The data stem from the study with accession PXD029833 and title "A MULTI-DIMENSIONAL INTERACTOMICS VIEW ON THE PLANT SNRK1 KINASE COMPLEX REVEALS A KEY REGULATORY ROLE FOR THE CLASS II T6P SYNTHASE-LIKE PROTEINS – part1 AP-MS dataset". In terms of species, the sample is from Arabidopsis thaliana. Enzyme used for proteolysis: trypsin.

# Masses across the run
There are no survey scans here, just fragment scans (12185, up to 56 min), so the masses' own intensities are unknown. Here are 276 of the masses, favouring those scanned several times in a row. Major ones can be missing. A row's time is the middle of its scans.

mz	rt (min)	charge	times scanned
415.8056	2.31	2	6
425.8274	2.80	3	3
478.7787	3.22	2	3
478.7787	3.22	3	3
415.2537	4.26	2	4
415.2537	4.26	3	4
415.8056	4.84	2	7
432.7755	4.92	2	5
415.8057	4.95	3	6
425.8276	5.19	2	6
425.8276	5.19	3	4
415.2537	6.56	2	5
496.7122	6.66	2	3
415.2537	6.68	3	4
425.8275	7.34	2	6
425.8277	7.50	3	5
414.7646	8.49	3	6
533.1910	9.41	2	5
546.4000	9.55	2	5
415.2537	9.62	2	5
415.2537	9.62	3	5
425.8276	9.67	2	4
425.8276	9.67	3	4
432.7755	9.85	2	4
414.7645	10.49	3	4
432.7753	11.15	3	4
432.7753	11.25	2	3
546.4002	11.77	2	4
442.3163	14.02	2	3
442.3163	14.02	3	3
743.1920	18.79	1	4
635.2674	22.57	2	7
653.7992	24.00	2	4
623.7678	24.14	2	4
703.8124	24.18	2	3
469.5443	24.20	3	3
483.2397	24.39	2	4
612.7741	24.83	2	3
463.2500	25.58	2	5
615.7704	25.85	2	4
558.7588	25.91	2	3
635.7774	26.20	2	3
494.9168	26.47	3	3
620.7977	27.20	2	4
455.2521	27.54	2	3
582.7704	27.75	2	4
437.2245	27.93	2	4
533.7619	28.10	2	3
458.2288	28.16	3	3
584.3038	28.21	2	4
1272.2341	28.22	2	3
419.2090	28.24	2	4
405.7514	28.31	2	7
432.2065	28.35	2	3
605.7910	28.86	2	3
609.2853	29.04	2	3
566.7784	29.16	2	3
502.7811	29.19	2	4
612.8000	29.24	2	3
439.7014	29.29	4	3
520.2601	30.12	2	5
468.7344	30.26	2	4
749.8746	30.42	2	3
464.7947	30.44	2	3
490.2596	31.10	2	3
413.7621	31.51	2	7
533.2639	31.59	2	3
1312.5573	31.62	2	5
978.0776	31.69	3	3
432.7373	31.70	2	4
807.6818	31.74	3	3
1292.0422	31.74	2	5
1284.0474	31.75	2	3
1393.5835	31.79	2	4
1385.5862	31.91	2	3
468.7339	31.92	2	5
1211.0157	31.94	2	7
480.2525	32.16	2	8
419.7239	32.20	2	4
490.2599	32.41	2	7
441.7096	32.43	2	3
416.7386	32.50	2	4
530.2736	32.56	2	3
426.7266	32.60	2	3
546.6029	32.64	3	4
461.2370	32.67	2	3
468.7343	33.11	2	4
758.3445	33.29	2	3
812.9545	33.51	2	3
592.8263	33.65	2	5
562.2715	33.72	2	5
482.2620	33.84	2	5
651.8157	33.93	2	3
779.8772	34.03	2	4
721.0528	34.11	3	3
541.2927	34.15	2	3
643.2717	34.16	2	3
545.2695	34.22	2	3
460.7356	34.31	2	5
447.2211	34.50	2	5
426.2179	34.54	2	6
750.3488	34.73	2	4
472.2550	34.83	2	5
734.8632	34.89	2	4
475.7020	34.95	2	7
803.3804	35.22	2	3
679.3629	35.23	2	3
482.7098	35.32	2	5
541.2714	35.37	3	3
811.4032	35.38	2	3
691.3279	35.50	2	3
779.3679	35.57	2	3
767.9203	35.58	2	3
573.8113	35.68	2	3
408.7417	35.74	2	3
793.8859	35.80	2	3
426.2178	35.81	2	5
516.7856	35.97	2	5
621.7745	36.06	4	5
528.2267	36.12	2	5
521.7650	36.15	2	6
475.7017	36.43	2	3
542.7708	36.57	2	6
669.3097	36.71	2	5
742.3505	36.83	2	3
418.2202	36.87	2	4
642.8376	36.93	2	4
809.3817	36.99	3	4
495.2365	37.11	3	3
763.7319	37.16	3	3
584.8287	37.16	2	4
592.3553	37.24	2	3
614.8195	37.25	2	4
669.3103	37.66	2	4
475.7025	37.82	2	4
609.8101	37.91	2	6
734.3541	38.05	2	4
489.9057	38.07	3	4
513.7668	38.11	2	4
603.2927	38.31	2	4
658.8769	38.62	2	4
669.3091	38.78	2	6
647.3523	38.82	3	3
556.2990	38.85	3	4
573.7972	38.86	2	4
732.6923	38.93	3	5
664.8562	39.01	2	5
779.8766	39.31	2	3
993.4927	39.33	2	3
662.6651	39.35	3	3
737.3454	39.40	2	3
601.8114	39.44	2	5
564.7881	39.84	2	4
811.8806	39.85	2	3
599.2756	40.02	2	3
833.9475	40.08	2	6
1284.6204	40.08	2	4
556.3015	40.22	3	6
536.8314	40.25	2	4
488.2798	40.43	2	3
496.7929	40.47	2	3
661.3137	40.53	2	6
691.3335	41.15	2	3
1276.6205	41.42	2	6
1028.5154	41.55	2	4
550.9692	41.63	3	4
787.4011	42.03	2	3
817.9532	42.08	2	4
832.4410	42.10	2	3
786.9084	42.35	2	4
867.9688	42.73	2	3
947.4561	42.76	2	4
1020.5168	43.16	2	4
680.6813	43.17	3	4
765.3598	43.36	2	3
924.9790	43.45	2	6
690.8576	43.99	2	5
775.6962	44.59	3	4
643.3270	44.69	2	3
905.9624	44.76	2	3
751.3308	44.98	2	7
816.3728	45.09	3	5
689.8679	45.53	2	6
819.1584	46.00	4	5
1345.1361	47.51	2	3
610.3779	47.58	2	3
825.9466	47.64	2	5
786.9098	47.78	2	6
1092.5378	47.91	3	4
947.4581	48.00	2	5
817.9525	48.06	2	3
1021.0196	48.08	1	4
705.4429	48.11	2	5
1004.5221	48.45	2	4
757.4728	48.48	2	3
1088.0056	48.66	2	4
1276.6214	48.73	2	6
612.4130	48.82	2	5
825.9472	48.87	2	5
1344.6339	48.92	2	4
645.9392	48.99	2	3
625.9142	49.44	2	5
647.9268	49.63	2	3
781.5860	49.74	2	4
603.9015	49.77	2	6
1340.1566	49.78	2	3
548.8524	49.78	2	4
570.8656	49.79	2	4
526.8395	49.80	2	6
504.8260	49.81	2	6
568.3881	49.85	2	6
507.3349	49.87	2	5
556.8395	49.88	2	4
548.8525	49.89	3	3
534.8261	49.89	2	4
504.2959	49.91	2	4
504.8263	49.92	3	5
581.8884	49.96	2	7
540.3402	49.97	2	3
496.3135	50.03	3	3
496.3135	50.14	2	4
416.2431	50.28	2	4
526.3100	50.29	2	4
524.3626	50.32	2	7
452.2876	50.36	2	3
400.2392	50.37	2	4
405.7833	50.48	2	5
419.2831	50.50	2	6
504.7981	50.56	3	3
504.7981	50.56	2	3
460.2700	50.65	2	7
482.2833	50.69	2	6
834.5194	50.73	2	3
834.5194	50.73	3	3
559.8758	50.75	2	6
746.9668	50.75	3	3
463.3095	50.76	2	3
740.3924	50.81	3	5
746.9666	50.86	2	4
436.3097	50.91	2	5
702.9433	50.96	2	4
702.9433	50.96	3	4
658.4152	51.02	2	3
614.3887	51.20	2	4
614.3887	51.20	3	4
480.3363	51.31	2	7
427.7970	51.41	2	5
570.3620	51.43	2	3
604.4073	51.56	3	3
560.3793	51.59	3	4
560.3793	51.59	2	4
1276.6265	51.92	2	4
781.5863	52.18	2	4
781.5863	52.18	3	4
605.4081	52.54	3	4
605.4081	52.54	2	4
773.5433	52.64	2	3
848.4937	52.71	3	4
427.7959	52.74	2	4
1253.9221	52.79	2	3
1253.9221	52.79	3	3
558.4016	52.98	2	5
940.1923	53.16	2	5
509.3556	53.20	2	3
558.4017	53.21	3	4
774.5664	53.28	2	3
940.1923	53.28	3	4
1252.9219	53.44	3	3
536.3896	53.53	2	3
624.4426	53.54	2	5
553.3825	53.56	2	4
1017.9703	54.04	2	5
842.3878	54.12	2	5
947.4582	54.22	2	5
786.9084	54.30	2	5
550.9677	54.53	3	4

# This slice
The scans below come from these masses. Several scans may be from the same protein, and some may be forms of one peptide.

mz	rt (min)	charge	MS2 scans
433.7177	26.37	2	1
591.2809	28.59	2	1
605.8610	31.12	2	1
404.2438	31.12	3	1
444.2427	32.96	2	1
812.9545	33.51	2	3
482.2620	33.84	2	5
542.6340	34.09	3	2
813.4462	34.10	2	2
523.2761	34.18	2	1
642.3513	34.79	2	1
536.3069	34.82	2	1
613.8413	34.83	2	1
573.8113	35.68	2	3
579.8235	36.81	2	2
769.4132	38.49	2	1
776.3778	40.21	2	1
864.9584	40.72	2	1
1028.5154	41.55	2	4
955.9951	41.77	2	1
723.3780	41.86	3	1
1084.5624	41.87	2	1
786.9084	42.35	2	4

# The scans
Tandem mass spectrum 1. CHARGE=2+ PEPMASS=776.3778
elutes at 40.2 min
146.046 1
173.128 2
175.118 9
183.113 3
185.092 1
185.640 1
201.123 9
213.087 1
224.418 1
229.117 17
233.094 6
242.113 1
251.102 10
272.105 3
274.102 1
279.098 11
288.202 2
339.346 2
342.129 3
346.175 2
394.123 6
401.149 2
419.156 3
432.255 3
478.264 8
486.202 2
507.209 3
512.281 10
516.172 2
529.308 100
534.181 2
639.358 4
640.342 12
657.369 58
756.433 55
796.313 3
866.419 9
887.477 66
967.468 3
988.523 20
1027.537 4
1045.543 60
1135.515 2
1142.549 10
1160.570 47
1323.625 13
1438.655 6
Assigned peaks: 175.12 [y1], 288.20 [y2], 432.26 [y4], 529.31 [y5], 657.37 [y6], 756.43 [y7], 887.48 [y8], 988.52 [y9], 1045.54 [y10], 1160.57 [y11], 1323.63 [y12], 1438.66 [y13], 229.12 [b2], 507.21 [b4], 796.31 [b7], 512.28 [y5-NH3], 639.36 [y6-H2O], 640.34 [y6-NH3], 1027.54 [y10-H2O], 1142.55 [y11-H2O], 201.12 [a2], 233.09 [internal TM], 242.11 [internal PGS], 251.10 [internal DY-CO], 274.10 [internal DGT], 279.10 [internal DY], 394.12 [internal DYD]
Matches:
#1 LDYDGTMVQPGSIR - high, 99%
Protein: Alpha,alpha-trehalose-phosphate synthase [UDP-forming] 5 (TPS5, O23617)

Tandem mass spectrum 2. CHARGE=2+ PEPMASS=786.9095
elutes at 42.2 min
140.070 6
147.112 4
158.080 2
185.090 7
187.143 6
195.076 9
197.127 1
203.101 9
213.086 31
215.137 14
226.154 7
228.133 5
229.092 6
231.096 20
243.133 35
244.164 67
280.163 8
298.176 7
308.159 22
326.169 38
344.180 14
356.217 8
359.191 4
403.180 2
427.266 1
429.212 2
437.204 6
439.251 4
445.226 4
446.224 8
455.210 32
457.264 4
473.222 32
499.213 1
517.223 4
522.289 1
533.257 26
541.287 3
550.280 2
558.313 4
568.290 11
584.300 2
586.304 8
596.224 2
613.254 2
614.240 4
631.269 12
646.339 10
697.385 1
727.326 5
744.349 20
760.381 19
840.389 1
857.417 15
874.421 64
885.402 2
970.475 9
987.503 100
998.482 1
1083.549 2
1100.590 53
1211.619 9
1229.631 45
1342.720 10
Assigned peaks: 147.11 [y1], 244.16 [y2], 359.19 [y3], 446.22 [y4], 533.26 [y5], 646.34 [y6], 760.38 [y7], 874.42 [y8], 987.50 [y9], 1100.59 [y10], 1229.63 [y11], 1342.72 [y12], 231.10 [b2], 344.18 [b3], 473.22 [b4], 586.30 [b5], 226.15 [y2-H2O], 970.48 [y9-NH3], 1211.62 [y11-H2O], 213.09 [b2-H2O], 326.17 [b3-H2O], 455.21 [b4-H2O], 568.29 [b5-H2O], 203.10 [a2], 445.23 [a4], 558.31 [a5], 187.14 [internal TI-CO], 197.13 [internal TI-H2O], 215.14 [internal TI], 228.13 [internal LN], 229.09 [internal NN], 243.13 [internal IE], 356.22 [internal IEI], 403.18 [internal LSSD], 457.26 [internal TIEI]
Matches:
#1 ETIEILNNLSSDPK - high, 99%
Protein: Alpha,alpha-trehalose-phosphate synthase [UDP-forming] 5 (TPS5, O23617)

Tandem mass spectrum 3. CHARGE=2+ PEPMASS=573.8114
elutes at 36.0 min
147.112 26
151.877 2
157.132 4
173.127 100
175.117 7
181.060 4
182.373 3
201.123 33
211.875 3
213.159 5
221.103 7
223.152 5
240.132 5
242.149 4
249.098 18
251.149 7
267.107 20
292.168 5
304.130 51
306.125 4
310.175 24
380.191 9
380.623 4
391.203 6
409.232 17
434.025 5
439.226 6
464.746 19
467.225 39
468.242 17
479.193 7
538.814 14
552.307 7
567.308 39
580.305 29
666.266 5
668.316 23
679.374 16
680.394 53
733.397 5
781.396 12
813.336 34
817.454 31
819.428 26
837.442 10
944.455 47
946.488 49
Assigned peaks: 147.11 [y1], 310.18 [y2], 468.24 [y4], 567.31 [y5], 680.39 [y6], 817.45 [y7], 409.23 [y7(2+)], 946.49 [y8], 201.12 [b2], 467.23 [b4], 580.31 [b5], 679.37 [b6], 837.44 [b8], 464.75 [y8-H2O(2+)], 819.43 [b8-H2O], 173.13 [a2], 439.23 [a4], 213.16 [internal IV], 223.15 [internal HI-CO], 249.10 [internal EH-H2O], 251.15 [internal HI], 267.11 [internal EH], 380.19 [internal IEH]
Matches:
#1 SIEHIVSAYK - high, 99%
Protein: Alpha,alpha-trehalose-phosphate synthase [UDP-forming] 5 (TPS5, O23617)

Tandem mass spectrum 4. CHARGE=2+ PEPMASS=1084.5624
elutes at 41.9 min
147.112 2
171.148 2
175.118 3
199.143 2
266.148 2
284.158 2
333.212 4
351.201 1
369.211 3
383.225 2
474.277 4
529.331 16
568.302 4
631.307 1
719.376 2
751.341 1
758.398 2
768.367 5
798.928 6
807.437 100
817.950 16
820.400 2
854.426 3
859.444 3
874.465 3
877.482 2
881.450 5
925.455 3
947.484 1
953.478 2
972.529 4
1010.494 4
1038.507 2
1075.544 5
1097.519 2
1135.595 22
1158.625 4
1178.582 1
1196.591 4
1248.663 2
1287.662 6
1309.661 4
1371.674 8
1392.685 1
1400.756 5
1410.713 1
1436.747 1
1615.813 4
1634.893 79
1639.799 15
Assigned peaks: 147.11 [y1], 333.21 [y3], 529.33 [y5], 758.40 [y7], 859.44 [y8], 972.53 [y9], 1158.63 [y11], 1287.66 [y12], 1400.76 [y13], 631.31 [b5], 768.37 [b6], 881.45 [b7], 1010.49 [b8], 1097.52 [b9], 1196.59 [b10], 1309.66 [b11], 1410.71 [b12], 1639.80 [b14], 820.40 [b14(2+)], 947.48 [y17-NH3(2+)], 751.34 [b6-NH3], 1178.58 [b10-H2O], 1075.54 [p-H2O(2+)], 266.15 [internal PVS-H2O], 284.16 [internal PVS], 383.23 [internal PVSV]
Matches:
#1 KELMEHLESVLTNDPVSVK - high, 99%
Protein: Alpha,alpha-trehalose-phosphate synthase [UDP-forming] 5 (TPS5, O23617)

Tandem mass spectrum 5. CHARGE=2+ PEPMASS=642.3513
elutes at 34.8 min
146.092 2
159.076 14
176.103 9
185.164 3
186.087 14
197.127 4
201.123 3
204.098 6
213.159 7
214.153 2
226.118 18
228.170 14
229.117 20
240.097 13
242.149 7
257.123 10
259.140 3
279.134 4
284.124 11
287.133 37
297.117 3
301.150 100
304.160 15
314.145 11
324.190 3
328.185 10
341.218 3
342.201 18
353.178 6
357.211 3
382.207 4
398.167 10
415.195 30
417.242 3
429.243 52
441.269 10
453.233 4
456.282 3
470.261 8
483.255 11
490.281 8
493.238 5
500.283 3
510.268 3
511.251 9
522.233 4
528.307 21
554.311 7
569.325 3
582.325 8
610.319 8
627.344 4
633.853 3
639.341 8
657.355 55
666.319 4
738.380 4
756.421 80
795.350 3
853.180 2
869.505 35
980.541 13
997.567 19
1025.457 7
Assigned peaks: 204.10 [y2], 301.15 [y3], 429.24 [y4], 528.31 [y5], 657.36 [y6], 756.42 [y7], 869.51 [y8], 997.57 [y9], 159.08 [b2], 287.13 [b3], 415.20 [b4], 627.34 [b6], 186.09 [y2-H2O], 284.12 [y3-NH3], 639.34 [y6-H2O], 980.54 [y9-NH3], 490.28 [y9-H2O(2+)], 554.31 [y10-H2O(2+)], 398.17 [b4-NH3], 510.27 [b5-H2O], 511.25 [b5-NH3], 610.32 [b6-NH3], 738.38 [b7-H2O], 259.14 [a3], 185.16 [internal LV-CO], 201.12 [internal VE-CO], 213.16 [internal LV], 214.15 [internal QL-CO], 226.12 [internal PQ], 228.17 [internal VK], 229.12 [internal VE], 242.15 [internal QL], 257.12 [internal QQ], 314.15 [internal GQQ], 324.19 [internal LVE-H2O], 328.19 [internal VEV], 341.22 [internal QLV], 342.20 [internal LVE], 357.21 [internal EVK], 441.27 [internal LVEV], 456.28 [internal VEVK], 470.26 [internal QLVE]
Matches:
#1 TGQQLVEVKPQG - high, 99%
Protein: Alpha,alpha-trehalose-phosphate synthase [UDP-forming] 5 (TPS5, O23617)

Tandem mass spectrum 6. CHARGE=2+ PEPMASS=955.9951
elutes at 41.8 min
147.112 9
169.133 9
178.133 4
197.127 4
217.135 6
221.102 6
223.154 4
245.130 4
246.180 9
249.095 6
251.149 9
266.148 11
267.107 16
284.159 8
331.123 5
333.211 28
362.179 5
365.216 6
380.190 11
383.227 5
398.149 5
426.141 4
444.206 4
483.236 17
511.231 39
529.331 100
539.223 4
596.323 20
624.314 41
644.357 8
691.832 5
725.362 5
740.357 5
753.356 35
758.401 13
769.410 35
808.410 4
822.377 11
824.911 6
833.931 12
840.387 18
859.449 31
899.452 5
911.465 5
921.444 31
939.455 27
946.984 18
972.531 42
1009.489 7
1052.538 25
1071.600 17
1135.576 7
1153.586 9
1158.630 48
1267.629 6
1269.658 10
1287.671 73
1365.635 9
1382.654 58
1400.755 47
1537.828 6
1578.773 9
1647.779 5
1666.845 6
Relative to scan 4, this peptide measures about 257.13 Da lighter. The peaks in common include scan 4's y3, y5, y7, y8, y9, y11, y12 and y13. Moved by the same mass: scan 4's b6 to 511.23 (b4 here), b7 to 624.31 (b5 here), b8 to 753.36 (b6 here), b9 to 840.39 (b7 here), b10 to 939.46 (b8 here).
Assigned peaks: 147.11 [y1], 246.18 [y2], 333.21 [y3], 529.33 [y5], 644.36 [y6], 758.40 [y7], 859.45 [y8], 972.53 [y9], 1071.60 [y10], 1158.63 [y11], 1287.67 [y12], 1400.76 [y13], 769.41 [y14(2+)], 1666.85 [y15], 833.93 [y15(2+)], 899.45 [y16(2+)], 245.13 [b2], 511.23 [b4], 624.31 [b5], 753.36 [b6], 840.39 [b7], 939.46 [b8], 1052.54 [b9], 1153.59 [b10], 1267.63 [b11], 1382.65 [b12], 691.83 [b12(2+)], 740.36 [b13(2+)], 1578.77 [b14], 1269.66 [y12-H2O], 822.38 [b7-H2O], 921.44 [b8-H2O], 1135.58 [b10-H2O], 1365.64 [b12-NH3], 217.14 [a2], 483.24 [a4], 596.32 [a5], 725.36 [a6], 911.47 [a8], 946.98 [p-H2O(2+)], 169.13 [internal PV-CO], 197.13 [internal PV], 223.15 [internal HL-CO], 249.10 [internal EH-H2O], 251.15 [internal HL], 266.15 [internal PVS-H2O], 267.11 [internal EH], 284.16 [internal PVS], 331.12 [internal TND], 362.18 [internal EHL-H2O], 380.19 [internal EHL], 383.23 [internal PVSV], 398.15 [internal MEH], 444.21 [internal LTND]
Matches:
#1 LMEHLESVLTNDPVSVK - high, 99%
Protein: Alpha,alpha-trehalose-phosphate synthase [UDP-forming] 5 (TPS5, O23617)

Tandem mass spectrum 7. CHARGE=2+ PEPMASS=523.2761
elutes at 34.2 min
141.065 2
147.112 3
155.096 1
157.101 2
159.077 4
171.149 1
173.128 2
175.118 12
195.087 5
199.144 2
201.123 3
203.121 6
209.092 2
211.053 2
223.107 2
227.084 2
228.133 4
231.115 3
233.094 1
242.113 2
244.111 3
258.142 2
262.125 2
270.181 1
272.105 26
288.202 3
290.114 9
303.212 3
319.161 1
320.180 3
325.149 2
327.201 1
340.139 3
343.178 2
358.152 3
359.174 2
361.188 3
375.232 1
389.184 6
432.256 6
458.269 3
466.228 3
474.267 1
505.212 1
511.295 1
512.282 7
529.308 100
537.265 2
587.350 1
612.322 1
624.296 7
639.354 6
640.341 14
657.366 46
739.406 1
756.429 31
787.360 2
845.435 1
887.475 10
Relative to scan 1, the neutral mass is about 506.20 Da lighter. Recurring here: that scan's y1, y2, y4, y5, y6, y7 and y8. Shifted by that mass: scan 1's b7 to 290.11 (b3 here).
Assigned peaks: 175.12 [y1], 288.20 [y2], 375.23 [y3], 432.26 [y4], 529.31 [y5], 657.37 [y6], 756.43 [y7], 887.48 [y8], 159.08 [b2], 290.11 [b3], 389.18 [b4], 511.30 [y5-H2O], 512.28 [y5-NH3], 639.35 [y6-H2O], 640.34 [y6-NH3], 320.18 [y6-H2O(2+)], 739.41 [y7-NH3], 141.07 [b2-H2O], 272.11 [b3-H2O], 361.19 [a4], 173.13 [internal SI-CO], 201.12 [internal SI], 203.12 [internal MV-CO], 228.13 [internal VQ], 231.12 [internal MV], 233.09 [internal TM], 242.11 [internal PGS], 258.14 [internal GSI], 359.17 [internal MVQ]
Matches:
#1 GTMVQPGSIR - high, 99%
Protein: Alpha,alpha-trehalose-phosphate synthase [UDP-forming] 5 (TPS5, O23617)

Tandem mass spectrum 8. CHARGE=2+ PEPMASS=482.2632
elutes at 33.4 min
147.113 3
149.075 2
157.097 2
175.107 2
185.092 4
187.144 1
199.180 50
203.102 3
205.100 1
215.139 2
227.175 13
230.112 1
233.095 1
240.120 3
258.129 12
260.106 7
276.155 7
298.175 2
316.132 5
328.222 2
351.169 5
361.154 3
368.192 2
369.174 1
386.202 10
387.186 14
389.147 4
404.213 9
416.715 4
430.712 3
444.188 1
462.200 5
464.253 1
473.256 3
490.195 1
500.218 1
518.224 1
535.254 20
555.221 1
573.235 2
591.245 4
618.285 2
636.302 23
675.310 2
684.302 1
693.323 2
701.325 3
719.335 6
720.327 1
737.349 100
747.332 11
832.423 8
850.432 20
Assigned peaks: 147.11 [y1], 276.16 [y2], 404.21 [y3], 535.25 [y4], 636.30 [y5], 737.35 [y6], 369.17 [y6(2+)], 850.43 [y7], 227.18 [b2], 328.22 [b3], 386.20 [y3-H2O], 387.19 [y3-NH3], 518.22 [y4-NH3], 618.29 [y5-H2O], 719.34 [y6-H2O], 720.33 [y6-NH3], 832.42 [y7-H2O], 416.72 [y7-H2O(2+)], 199.18 [a2], 473.26 [p-H2O(2+)], 175.11 [internal TT-CO], 185.09 [internal TT-H2O], 187.14 [internal LT-CO], 203.10 [internal TT], 205.10 [internal TM-CO], 215.14 [internal LT], 233.10 [internal TM], 260.11 [internal MQ], 361.15 [internal TMQ], 389.15 [internal MQE], 462.20 [internal TTMQ], 490.20 [internal TMQE]
Matches:
#1 LLTTMQEK - high, 99%
Protein: Alpha,alpha-trehalose-phosphate synthase [UDP-forming] 5 (TPS5, O23617)

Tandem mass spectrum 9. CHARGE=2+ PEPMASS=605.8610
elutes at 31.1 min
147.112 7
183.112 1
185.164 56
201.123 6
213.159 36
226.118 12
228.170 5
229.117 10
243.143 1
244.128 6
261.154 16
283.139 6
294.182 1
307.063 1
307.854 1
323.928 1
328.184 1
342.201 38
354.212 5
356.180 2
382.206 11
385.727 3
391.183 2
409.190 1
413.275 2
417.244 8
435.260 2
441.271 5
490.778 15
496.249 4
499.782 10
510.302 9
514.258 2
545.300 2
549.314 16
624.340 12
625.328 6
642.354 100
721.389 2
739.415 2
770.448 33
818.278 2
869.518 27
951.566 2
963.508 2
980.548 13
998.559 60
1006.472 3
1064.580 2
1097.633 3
Assigned peaks: 147.11 [y1], 261.15 [y2], 417.24 [y4], 545.30 [y5], 642.35 [y6], 770.45 [y7], 385.73 [y7(2+)], 869.52 [y8], 435.26 [y8(2+)], 998.56 [y9], 499.78 [y9(2+)], 1097.63 [y10], 549.31 [y10(2+)], 213.16 [b2], 342.20 [b3], 441.27 [b4], 243.14 [y2-H2O], 244.13 [y2-NH3], 625.33 [y6-NH3], 980.55 [y9-H2O], 490.78 [y9-H2O(2+)], 185.16 [a2], 413.28 [a4], 201.12 [internal VE-CO], 226.12 [internal PQ], 228.17 [internal VK], 229.12 [internal VE], 283.14 [internal PQG], 328.18 [internal VEV], 354.21 [internal KPQ], 382.21 [internal PQGV], 496.25 [internal PQGVN]
Matches:
#1 LVEVKPQGVNK - high, 99%
Protein: Alpha,alpha-trehalose-phosphate synthase [UDP-forming] 5 (TPS5, O23617)

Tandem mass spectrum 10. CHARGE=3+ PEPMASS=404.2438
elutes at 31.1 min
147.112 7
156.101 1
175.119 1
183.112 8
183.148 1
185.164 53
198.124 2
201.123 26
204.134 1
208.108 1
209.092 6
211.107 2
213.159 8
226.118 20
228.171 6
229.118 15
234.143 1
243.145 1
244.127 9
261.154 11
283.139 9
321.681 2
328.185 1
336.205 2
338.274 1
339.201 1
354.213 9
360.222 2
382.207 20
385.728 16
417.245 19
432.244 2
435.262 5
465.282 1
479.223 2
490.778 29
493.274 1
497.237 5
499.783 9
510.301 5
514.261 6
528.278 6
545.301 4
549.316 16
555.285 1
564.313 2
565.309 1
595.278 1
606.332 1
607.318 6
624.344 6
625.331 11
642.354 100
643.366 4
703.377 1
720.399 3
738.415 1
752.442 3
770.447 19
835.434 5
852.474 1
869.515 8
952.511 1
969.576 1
Same neutral mass as scan 9, at another charge and at about the same time. Recurring here: that scan's y5, y6, y7, y7(2+), y8, y8(2+), y9(2+) and y10(2+).
Assigned peaks: 147.11 [y1], 261.15 [y2], 360.22 [y3], 417.25 [y4], 545.30 [y5], 642.35 [y6], 321.68 [y6(2+)], 770.45 [y7], 385.73 [y7(2+)], 869.52 [y8], 435.26 [y8(2+)], 499.78 [y9(2+)], 549.32 [y10(2+)], 213.16 [b2], 243.15 [y2-H2O], 244.13 [y2-NH3], 528.28 [y5-NH3], 625.33 [y6-NH3], 490.78 [y9-H2O(2+)], 185.16 [a2], 198.12 [internal PQ-CO], 201.12 [internal VE-CO], 211.11 [internal VE-H2O], 226.12 [internal PQ], 228.17 [internal VK], 229.12 [internal VE], 283.14 [internal PQG], 328.19 [internal VEV], 354.21 [internal KPQ], 382.21 [internal PQGV]
Matches:
#1 LVEVKPQGVNK - high, 99%
Protein: Alpha,alpha-trehalose-phosphate synthase [UDP-forming] 5 (TPS5, O23617)

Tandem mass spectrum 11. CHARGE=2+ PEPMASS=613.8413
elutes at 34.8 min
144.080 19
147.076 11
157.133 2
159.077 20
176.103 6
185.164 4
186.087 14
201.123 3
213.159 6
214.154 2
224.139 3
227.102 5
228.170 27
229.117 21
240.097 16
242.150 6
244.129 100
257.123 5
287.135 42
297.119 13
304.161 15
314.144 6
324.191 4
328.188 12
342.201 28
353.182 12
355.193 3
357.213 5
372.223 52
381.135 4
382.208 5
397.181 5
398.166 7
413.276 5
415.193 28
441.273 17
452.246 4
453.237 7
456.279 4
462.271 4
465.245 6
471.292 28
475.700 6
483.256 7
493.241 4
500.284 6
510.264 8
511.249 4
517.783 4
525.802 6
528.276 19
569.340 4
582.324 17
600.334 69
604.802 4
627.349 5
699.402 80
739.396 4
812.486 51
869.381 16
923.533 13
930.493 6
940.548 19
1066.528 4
Compared with scan 5, the neutral mass is about 57.02 Da lighter. The peaks in common include scan 5's b2, b3, b4 and b6. Shifted by that mass: scan 5's y2 to 147.08 (y1 here), y3 to 244.13 (y2 here), y4 to 372.22 (y3 here), y5 to 471.29 (y4 here), y6 to 600.33 (y5 here).
Assigned peaks: 147.08 [y1], 244.13 [y2], 372.22 [y3], 471.29 [y4], 600.33 [y5], 699.40 [y6], 812.49 [y7], 940.55 [y8], 159.08 [b2], 287.14 [b3], 415.19 [b4], 528.28 [b5], 627.35 [b6], 227.10 [y2-NH3], 355.19 [y3-NH3], 582.32 [y5-H2O], 525.80 [y9-H2O(2+)], 397.18 [b4-H2O], 398.17 [b4-NH3], 510.26 [b5-H2O], 511.25 [b5-NH3], 500.28 [a5], 185.16 [internal LV-CO], 186.09 [internal GQ], 201.12 [internal VE-CO], 213.16 [internal LV], 214.15 [internal QL-CO], 228.17 [internal VK], 229.12 [internal VE], 242.15 [internal QL], 257.12 [internal QQ], 314.14 [internal GQQ], 324.19 [internal LVE-H2O], 328.19 [internal VEV], 342.20 [internal LVE], 357.21 [internal EVK], 441.27 [internal LVEV], 456.28 [internal VEVK]
Matches:
#1 TGQQLVEVKPQ - high, 99%
Protein: Alpha,alpha-trehalose-phosphate synthase [UDP-forming] 5 (TPS5, O23617)

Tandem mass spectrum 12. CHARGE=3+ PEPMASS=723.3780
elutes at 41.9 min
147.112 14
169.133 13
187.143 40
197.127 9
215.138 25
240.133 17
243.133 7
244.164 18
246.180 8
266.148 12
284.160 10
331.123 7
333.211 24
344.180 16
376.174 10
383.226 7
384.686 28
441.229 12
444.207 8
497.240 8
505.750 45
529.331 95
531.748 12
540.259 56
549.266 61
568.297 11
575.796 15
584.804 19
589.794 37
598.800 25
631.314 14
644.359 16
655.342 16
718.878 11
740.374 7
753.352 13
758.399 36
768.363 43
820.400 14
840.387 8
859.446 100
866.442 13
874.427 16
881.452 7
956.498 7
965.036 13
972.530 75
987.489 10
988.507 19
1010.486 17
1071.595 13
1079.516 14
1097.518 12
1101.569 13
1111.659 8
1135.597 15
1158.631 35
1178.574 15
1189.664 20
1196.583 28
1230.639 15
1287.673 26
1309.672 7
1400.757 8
The same neutral mass as scan 4, in a different charge state and at about the same time. The peaks in common include that scan's y3, y5, y7, y8, y9, y11, y12 and y13.
Assigned peaks: 147.11 [y1], 246.18 [y2], 333.21 [y3], 529.33 [y5], 644.36 [y6], 758.40 [y7], 859.45 [y8], 972.53 [y9], 1071.60 [y10], 1158.63 [y11], 1287.67 [y12], 1400.76 [y13], 631.31 [b5], 768.36 [b6], 384.69 [b6(2+)], 881.45 [b7], 441.23 [b7(2+)], 1010.49 [b8], 505.75 [b8(2+)], 1097.52 [b9], 549.27 [b9(2+)], 1196.58 [b10], 598.80 [b10(2+)], 1309.67 [b11], 655.34 [b11(2+)], 820.40 [b14(2+)], 240.13 [b2-H2O], 376.17 [b6-NH3(2+)], 497.24 [b8-NH3(2+)], 1079.52 [b9-H2O], 540.26 [b9-H2O(2+)], 1178.57 [b10-H2O], 589.79 [b10-H2O(2+)], 740.37 [a6], 169.13 [internal PV-CO], 187.14 [internal LT-CO], 197.13 [internal PV], 215.14 [internal LT], 243.13 [internal EL], 266.15 [internal PVS-H2O], 284.16 [internal PVS], 331.12 [internal TND], 383.23 [internal PVSV], 444.21 [internal LTND]
Matches:
#1 KELMEHLESVLTNDPVSVK - high, 99%
Protein: Alpha,alpha-trehalose-phosphate synthase [UDP-forming] 5 (TPS5, O23617)

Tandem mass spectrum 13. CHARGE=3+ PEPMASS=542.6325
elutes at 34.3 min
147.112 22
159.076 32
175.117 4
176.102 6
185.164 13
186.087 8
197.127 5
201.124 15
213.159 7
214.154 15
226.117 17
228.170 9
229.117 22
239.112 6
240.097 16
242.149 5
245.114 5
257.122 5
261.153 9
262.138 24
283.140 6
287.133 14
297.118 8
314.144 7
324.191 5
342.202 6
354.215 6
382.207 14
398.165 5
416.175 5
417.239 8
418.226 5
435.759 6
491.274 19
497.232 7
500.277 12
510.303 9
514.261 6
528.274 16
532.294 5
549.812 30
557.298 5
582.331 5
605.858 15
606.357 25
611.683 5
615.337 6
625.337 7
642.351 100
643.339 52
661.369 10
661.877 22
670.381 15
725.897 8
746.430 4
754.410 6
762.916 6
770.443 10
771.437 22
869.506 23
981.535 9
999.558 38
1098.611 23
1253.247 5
Compared with scan 5, the neutral mass is about 342.19 Da heavier. Recurring here: that scan's b2 and b3. Moved by the same mass: scan 5's y3 to 643.34 (y6 here), y4 to 771.44 (y7 here), y6 to 999.56 (y9 here), y7 to 1098.61 (y10 here).
Assigned peaks: 147.11 [y1], 262.14 [y2], 418.23 [y4], 643.34 [y6], 771.44 [y7], 435.76 [y8(2+)], 999.56 [y9], 500.28 [y9(2+)], 1098.61 [y10], 549.81 [y10(2+)], 606.36 [y11(2+)], 670.38 [y12(2+)], 762.92 [y14(2+)], 159.08 [b2], 287.13 [b3], 528.27 [b5], 245.11 [y2-NH3], 754.41 [y7-NH3], 981.54 [y9-H2O], 491.27 [y9-H2O(2+)], 661.37 [y12-H2O(2+)], 661.88 [y12-NH3(2+)], 725.90 [y13-NH3(2+)], 398.17 [b4-NH3], 532.29 [b10-NH3(2+)], 185.16 [internal LV-CO], 186.09 [internal GQ], 201.12 [internal VE-CO], 213.16 [internal LV], 214.15 [internal QL-CO], 226.12 [internal PQ], 228.17 [internal VK], 229.12 [internal VE], 242.15 [internal QL], 257.12 [internal QQ], 283.14 [internal PQG], 314.14 [internal GQQ], 324.19 [internal LVE-H2O], 342.20 [internal LVE], 354.22 [internal KPQ], 382.21 [internal PQGV], 497.23 [internal PQGVN(deam)]
Matches:
#1 TGQQLVEVKPQGVN(deam)K - fairly high, 95%
Protein: Alpha,alpha-trehalose-phosphate synthase [UDP-forming] 5 (TPS5, O23617)

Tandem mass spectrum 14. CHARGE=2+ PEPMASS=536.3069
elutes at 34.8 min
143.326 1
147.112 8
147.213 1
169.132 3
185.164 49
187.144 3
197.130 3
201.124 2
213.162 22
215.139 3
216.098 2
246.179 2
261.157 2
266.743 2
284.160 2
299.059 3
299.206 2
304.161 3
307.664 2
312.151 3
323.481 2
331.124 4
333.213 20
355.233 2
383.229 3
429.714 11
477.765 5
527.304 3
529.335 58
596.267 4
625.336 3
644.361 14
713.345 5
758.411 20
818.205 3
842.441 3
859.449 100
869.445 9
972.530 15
Compared with scan 6, this peptide measures about 839.38 Da lighter. The peaks in common include scan 6's y1, y2, y3, y5, y6, y7, y8 and y9. Moved by the same mass: that scan's b9 to 213.16 (b2 here).
Assigned peaks: 147.11 [y1], 246.18 [y2], 333.21 [y3], 529.34 [y5], 644.36 [y6], 758.41 [y7], 859.45 [y8], 972.53 [y9], 213.16 [b2], 477.77 [y9-H2O(2+)], 185.16 [a2], 527.30 [p-H2O(2+)], 187.14 [internal LT-CO], 215.14 [internal LT], 216.10 [internal TN], 284.16 [internal PVS], 331.12 [internal TND], 383.23 [internal PVSV]
Matches:
#1 VLTNDPVSVK - high, 99%
Protein: Alpha,alpha-trehalose-phosphate synthase [UDP-forming] 5 (TPS5, O23617)

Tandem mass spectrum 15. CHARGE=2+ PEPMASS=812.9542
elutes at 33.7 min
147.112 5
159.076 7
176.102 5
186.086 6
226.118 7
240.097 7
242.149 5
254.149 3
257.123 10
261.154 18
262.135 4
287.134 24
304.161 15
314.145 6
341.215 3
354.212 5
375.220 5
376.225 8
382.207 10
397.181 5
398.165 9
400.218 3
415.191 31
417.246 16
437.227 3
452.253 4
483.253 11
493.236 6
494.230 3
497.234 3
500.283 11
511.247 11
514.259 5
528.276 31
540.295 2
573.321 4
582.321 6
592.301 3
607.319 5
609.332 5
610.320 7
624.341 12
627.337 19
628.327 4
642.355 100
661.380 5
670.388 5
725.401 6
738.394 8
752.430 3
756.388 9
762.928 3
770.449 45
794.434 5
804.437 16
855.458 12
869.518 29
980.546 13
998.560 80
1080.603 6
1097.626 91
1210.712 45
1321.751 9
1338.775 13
Relative to scan 13, the neutral mass is about 0.98 Da lighter. Shared peaks include scan 13's b2, b3, b5 and y1. Moved by the same mass: scan 13's y2 to 261.15, y4 to 417.25, y6 to 642.36, y7 to 770.45, y9 to 998.56.
Assigned peaks: 147.11 [y1], 261.15 [y2], 417.25 [y4], 642.36 [y6], 770.45 [y7], 869.52 [y8], 998.56 [y9], 1097.63 [y10], 1210.71 [y11], 1338.78 [y12], 159.08 [b2], 287.13 [b3], 415.19 [b4], 528.28 [b5], 756.39 [b7], 855.46 [b8], 1080.60 [b10], 400.22 [y4-NH3], 980.55 [y9-H2O], 1321.75 [y12-NH3], 661.38 [y12-NH3(2+)], 725.40 [y13-NH3(2+)], 397.18 [b4-H2O], 398.17 [b4-NH3], 511.25 [b5-NH3], 609.33 [b6-H2O], 610.32 [b6-NH3], 624.34 [b12-H2O(2+)], 500.28 [a5], 804.44 [p-NH3(2+)], 186.09 [internal GQ], 226.12 [internal PQ], 242.15 [internal QL], 257.12 [internal QQ], 314.15 [internal GQQ], 341.22 [internal QLV], 354.21 [internal KPQ], 382.21 [internal PQGV]
Matches:
#1 TGQQLVEVKPQGVNK - high, 99%
Protein: Alpha,alpha-trehalose-phosphate synthase [UDP-forming] 5 (TPS5, O23617)

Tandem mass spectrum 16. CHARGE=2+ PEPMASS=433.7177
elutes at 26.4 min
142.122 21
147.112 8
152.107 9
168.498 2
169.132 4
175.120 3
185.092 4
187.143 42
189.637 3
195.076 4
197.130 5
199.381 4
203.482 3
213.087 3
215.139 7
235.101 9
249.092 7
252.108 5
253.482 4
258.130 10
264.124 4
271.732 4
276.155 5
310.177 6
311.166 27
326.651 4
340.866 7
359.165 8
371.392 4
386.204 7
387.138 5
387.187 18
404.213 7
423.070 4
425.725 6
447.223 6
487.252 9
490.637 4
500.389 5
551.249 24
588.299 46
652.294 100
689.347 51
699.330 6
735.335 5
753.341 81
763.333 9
Against scan 8, the neutral mass is about 97.09 Da lighter. The peaks in common include scan 8's y1, y2 and y3. Shifted by that mass: scan 8's y7 to 753.34 (y6 here).
Assigned peaks: 147.11 [y1], 276.16 [y2], 404.21 [y3], 551.25 [y4], 652.29 [y5], 326.65 [y5(2+)], 753.34 [y6], 215.14 [b2], 386.20 [y3-H2O], 387.19 [y3-NH3], 487.25 [y4-CH4SO], 588.30 [y5-CH4SO], 689.35 [y6-CH4SO], 735.34 [y6-H2O], 197.13 [b2-H2O], 187.14 [a2], 249.09 [internal TM(ox)]
Matches:
#1 LTTM(ox)QEK - high, 99%
Protein: Alpha,alpha-trehalose-phosphate synthase [UDP-forming] 5 (TPS5, O23617)

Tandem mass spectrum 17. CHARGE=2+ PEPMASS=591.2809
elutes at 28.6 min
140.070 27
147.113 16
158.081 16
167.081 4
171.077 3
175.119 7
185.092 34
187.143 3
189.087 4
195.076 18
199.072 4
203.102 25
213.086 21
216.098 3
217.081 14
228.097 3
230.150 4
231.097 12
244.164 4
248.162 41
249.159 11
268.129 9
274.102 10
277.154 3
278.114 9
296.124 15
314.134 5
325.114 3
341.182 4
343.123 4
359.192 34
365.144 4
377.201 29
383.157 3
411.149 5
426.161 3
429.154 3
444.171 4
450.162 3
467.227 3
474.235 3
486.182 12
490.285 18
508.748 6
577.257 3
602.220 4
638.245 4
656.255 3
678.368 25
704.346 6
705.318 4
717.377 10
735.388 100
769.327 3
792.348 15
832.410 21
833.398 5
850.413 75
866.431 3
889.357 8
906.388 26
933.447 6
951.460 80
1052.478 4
Assigned peaks: 147.11 [y1], 248.16 [y2], 377.20 [y3], 490.29 [y4], 678.37 [y6], 735.39 [y7], 850.41 [y8], 951.46 [y9], 231.10 [b2], 230.15 [y2-H2O], 359.19 [y3-H2O], 717.38 [y7-H2O], 832.41 [y8-H2O], 933.45 [y9-H2O], 467.23 [y9-H2O(2+)], 213.09 [b2-H2O], 314.13 [b3-H2O], 486.18 [b5-H2O], 203.10 [a2], 171.08 [internal ST-H2O], 189.09 [internal ST], 199.07 [internal TD-H2O], 217.08 [internal TD], 274.10 [internal TDG]
Matches:
#1 ETTDGSTIETK - high, 99%
Protein: Alpha,alpha-trehalose-phosphate synthase [UDP-forming] 5 (TPS5, O23617)

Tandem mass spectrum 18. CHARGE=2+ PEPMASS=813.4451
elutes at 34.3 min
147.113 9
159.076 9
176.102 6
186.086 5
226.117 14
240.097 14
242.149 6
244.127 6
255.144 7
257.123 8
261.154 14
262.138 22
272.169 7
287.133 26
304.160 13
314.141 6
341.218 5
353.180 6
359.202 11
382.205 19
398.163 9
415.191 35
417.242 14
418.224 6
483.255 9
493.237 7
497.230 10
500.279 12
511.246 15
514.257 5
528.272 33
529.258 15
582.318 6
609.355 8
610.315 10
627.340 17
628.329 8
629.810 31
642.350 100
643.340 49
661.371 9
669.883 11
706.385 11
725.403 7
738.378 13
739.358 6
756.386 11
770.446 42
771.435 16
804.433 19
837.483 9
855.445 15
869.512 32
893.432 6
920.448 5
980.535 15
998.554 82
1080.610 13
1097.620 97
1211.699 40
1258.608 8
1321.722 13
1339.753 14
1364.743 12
Same neutral mass and time as scan 13, whose b2, b3, b5, y2, y4, y6, y7 and y9(2+) are here too. So it is probably the same peptide, although on its own this scan gives no match.
Assigned peaks: -
Matches: unassigned

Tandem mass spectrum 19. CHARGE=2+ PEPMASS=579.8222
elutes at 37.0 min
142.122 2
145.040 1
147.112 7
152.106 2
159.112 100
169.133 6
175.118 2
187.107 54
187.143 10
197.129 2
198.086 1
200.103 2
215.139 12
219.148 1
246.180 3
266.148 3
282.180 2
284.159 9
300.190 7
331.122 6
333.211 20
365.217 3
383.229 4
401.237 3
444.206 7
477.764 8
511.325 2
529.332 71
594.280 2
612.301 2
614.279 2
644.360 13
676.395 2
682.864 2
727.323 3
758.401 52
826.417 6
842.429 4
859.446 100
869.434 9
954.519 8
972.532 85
Against scan 14, this peptide measures about 87.03 Da heavier. Recurring here: that scan's y1, y2, y3, y5, y6, y7, y8 and y9. Shifted by that mass: scan 14's b2 to 300.19 (b3 here).
Assigned peaks: 147.11 [y1], 246.18 [y2], 333.21 [y3], 529.33 [y5], 644.36 [y6], 758.40 [y7], 859.45 [y8], 972.53 [y9], 187.11 [b2], 300.19 [b3], 401.24 [b4], 511.33 [y5-H2O], 954.52 [y9-H2O], 477.76 [y9-H2O(2+)], 282.18 [b3-H2O], 383.23 [b4-H2O], 612.30 [b6-H2O], 159.11 [a2], 169.13 [internal PV-CO], 187.14 [internal LT-CO], 197.13 [internal PV], 215.14 [internal LT], 266.15 [internal PVS-H2O], 284.16 [internal PVS], 331.12 [internal TND], 444.21 [internal LTND]
Matches:
#1 SVLTNDPVSVK - high, 99%
Protein: Alpha,alpha-trehalose-phosphate synthase [UDP-forming] 5 (TPS5, O23617)

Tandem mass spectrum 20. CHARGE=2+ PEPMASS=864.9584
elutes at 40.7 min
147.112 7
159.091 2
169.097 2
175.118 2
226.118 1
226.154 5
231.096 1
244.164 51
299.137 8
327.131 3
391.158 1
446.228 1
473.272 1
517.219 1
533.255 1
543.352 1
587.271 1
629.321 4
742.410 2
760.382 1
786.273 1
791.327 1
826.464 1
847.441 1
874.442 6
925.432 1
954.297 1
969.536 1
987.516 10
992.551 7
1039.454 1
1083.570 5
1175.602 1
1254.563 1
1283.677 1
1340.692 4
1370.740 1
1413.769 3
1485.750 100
Relative to scan 2, the neutral mass is about 156.10 Da heavier. Recurring here: scan 2's y1, y2, y4, y5, y7 and y9. Shifted by that mass: that scan's b4 to 629.32 (b5 here), b5 to 742.41 (b6 here).
Assigned peaks: 147.11 [y1], 244.16 [y2], 446.23 [y4], 533.26 [y5], 760.38 [y7], 874.44 [y8], 987.52 [y9], 629.32 [b5], 742.41 [b6], 969.54 [b8], 1083.57 [b9], 1283.68 [b11], 1370.74 [b12], 1485.75 [b13], 226.15 [y2-H2O], 231.10 [internal ET]
Matches:
#1 RETIEILNNLSSDPK - high, 99%
Protein: Alpha,alpha-trehalose-phosphate synthase [UDP-forming] 5 (TPS5, O23617)

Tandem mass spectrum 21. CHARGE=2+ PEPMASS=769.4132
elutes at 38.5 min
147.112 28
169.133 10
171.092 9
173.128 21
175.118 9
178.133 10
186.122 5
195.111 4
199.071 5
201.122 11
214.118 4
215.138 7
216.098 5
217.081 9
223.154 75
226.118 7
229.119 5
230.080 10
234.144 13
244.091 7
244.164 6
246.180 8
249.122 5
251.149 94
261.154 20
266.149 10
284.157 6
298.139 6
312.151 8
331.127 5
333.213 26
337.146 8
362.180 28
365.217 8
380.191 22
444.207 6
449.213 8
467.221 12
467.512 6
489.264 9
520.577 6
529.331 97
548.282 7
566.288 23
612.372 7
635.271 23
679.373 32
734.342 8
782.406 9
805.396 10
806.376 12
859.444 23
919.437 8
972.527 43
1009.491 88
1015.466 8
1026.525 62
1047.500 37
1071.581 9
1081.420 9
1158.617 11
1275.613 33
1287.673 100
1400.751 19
Against scan 6, the neutral mass is about 373.16 Da lighter. Recurring here: that scan's y2, y3, y5, y8, y9, y11, y12 and y13. Moved by the same mass: that scan's b5 to 251.15 (b2 here), b6 to 380.19 (b3 here), b7 to 467.22 (b4 here), b8 to 566.29 (b5 here), b9 to 679.37 (b6 here).
Assigned peaks: 147.11 [y1], 246.18 [y2], 333.21 [y3], 529.33 [y5], 859.44 [y8], 972.53 [y9], 1158.62 [y11], 1287.67 [y12], 1400.75 [y13], 251.15 [b2], 380.19 [b3], 467.22 [b4], 566.29 [b5], 679.37 [b6], 1009.49 [b9], 362.18 [b3-H2O], 449.21 [b4-H2O], 548.28 [b5-H2O], 1275.61 [b12-NH3], 223.15 [a2], 199.07 [internal ES-H2O], 215.14 [internal LT], 216.10 [internal TN], 217.08 [internal ES], 266.15 [internal PVS-H2O], 284.16 [internal PVS], 312.15 [internal DPV], 444.21 [internal LTND]
Matches:
#1 HLESVLTNDPVSVK - high, 99%
Protein: Alpha,alpha-trehalose-phosphate synthase [UDP-forming] 5 (TPS5, O23617)

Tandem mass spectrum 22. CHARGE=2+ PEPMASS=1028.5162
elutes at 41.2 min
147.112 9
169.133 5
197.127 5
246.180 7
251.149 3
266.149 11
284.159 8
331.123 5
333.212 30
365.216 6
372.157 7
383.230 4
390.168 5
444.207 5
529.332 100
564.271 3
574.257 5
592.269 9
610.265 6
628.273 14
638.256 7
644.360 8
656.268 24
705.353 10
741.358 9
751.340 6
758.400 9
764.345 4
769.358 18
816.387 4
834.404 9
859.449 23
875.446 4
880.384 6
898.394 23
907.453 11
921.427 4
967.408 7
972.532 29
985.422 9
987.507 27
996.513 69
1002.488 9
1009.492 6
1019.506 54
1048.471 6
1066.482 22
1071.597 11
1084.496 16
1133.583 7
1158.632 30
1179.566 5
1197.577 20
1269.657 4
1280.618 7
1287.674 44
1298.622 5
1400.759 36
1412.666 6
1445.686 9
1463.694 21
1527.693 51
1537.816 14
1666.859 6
Relative to scan 4, the neutral mass is about 112.09 Da lighter. Recurring here: scan 4's y3, y5, y7, y8, y9, y11, y12 and y13. Shifted by that mass: that scan's b6 to 656.27 (b5 here), b7 to 769.36 (b6 here), b8 to 898.39 (b7 here), b9 to 985.42 (b8 here), b10 to 1084.50 (b9 here).
Assigned peaks: 147.11 [y1], 246.18 [y2], 333.21 [y3], 529.33 [y5], 644.36 [y6], 758.40 [y7], 859.45 [y8], 972.53 [y9], 1071.60 [y10], 1158.63 [y11], 1287.67 [y12], 1400.76 [y13], 1537.82 [y14], 1666.86 [y15], 907.45 [y16(2+)], 390.17 [b3], 656.27 [b5], 769.36 [b6], 898.39 [b7], 985.42 [b8], 1084.50 [b9], 1197.58 [b10], 1298.62 [b11], 1412.67 [b12], 1527.69 [b13], 764.35 [b13(2+)], 1269.66 [y12-H2O], 875.45 [y16-CH4SO(2+)], 372.16 [b3-H2O], 592.27 [b5-CH4SO], 638.26 [b5-H2O], 705.35 [b6-CH4SO], 751.34 [b6-H2O], 880.38 [b7-H2O], 921.43 [b8-CH4SO], 967.41 [b8-H2O], 1066.48 [b9-H2O], 1133.58 [b10-CH4SO], 1179.57 [b10-H2O], 1280.62 [b11-H2O], 1463.69 [b13-CH4SO], 628.27 [a5], 741.36 [a6], 996.51 [p-CH4SO(2+)], 1019.51 [p-H2O(2+)], 169.13 [internal PV-CO], 197.13 [internal PV], 251.15 [internal HL], 266.15 [internal PVS-H2O], 284.16 [internal PVS], 331.12 [internal TND], 383.23 [internal PVSV], 444.21 [internal LTND]
Matches:
#1 ELM(ox)EHLESVLTNDPVSVK - high, 99%
Protein: Alpha,alpha-trehalose-phosphate synthase [UDP-forming] 5 (TPS5, O23617)

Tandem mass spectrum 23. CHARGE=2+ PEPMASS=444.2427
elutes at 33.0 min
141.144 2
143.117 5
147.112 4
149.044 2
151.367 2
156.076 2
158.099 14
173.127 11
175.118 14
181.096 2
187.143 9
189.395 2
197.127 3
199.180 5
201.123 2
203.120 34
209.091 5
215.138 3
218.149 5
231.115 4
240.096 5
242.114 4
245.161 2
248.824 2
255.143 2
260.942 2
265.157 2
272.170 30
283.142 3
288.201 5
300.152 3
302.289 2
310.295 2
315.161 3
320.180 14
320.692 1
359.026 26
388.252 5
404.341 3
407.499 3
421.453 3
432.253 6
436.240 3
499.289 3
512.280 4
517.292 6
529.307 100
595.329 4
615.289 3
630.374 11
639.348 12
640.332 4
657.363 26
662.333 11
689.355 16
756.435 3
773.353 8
Relative to scan 7, this peptide measures about 158.07 Da lighter. The peaks in common include scan 7's y1, y2, y4, y5, y6 and y7. Shifted by that mass: scan 7's b4 to 231.12 (b2 here).
Assigned peaks: 175.12 [y1], 288.20 [y2], 432.25 [y4], 529.31 [y5], 265.16 [y5(2+)], 657.36 [y6], 756.44 [y7], 231.12 [b2], 512.28 [y5-NH3], 639.35 [y6-H2O], 640.33 [y6-NH3], 320.18 [y6-H2O(2+)], 203.12 [a2], 173.13 [internal SI-CO], 201.12 [internal SI], 242.11 [internal PGS]
Matches:
#1 MVQPGSIR - high, 99%
Protein: Alpha,alpha-trehalose-phosphate synthase [UDP-forming] 5 (TPS5, O23617)

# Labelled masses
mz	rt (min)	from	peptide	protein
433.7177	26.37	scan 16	LTTM(ox)QEK	TPS5
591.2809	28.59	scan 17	ETTDGSTIETK	TPS5
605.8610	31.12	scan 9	LVEVKPQGVNK	TPS5
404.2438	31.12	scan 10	LVEVKPQGVNK	TPS5
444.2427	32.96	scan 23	MVQPGSIR	TPS5
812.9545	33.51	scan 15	TGQQLVEVKPQGVNK	TPS5
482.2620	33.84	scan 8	LLTTMQEK	TPS5
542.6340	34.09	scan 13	TGQQLVEVKPQGVN(deam)K	TPS5
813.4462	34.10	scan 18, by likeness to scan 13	TGQQLVEVKPQGVN(deam)K	TPS5
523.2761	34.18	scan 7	GTMVQPGSIR	TPS5
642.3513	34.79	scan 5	TGQQLVEVKPQG	TPS5
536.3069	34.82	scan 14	VLTNDPVSVK	TPS5
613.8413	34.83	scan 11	TGQQLVEVKPQ	TPS5
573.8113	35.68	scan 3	SIEHIVSAYK	TPS5
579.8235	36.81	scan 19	SVLTNDPVSVK	TPS5
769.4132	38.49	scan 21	HLESVLTNDPVSVK	TPS5
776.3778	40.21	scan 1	LDYDGTMVQPGSIR	TPS5
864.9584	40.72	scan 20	RETIEILNNLSSDPK	TPS5
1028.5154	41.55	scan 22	ELM(ox)EHLESVLTNDPVSVK	TPS5
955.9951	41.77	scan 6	LMEHLESVLTNDPVSVK	TPS5
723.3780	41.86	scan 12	KELMEHLESVLTNDPVSVK	TPS5
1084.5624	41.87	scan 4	KELMEHLESVLTNDPVSVK	TPS5
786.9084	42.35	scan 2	ETIEILNNLSSDPK	TPS5

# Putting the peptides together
- Scans 1, 2, 3, 4, 5, 6, 7, 8, 9, 10, 11, 12, 13, 14, 15, 16, 17, 19, 20, 21, 22 and 23: 19 peptides of Alpha,alpha-trehalose-phosphate synthase [UDP-forming] 5 (TPS5, O23617). These scans cover residues 578-587, 596-609, 614-628, 694-704, 725-758 and 765-772 of its 862 residues.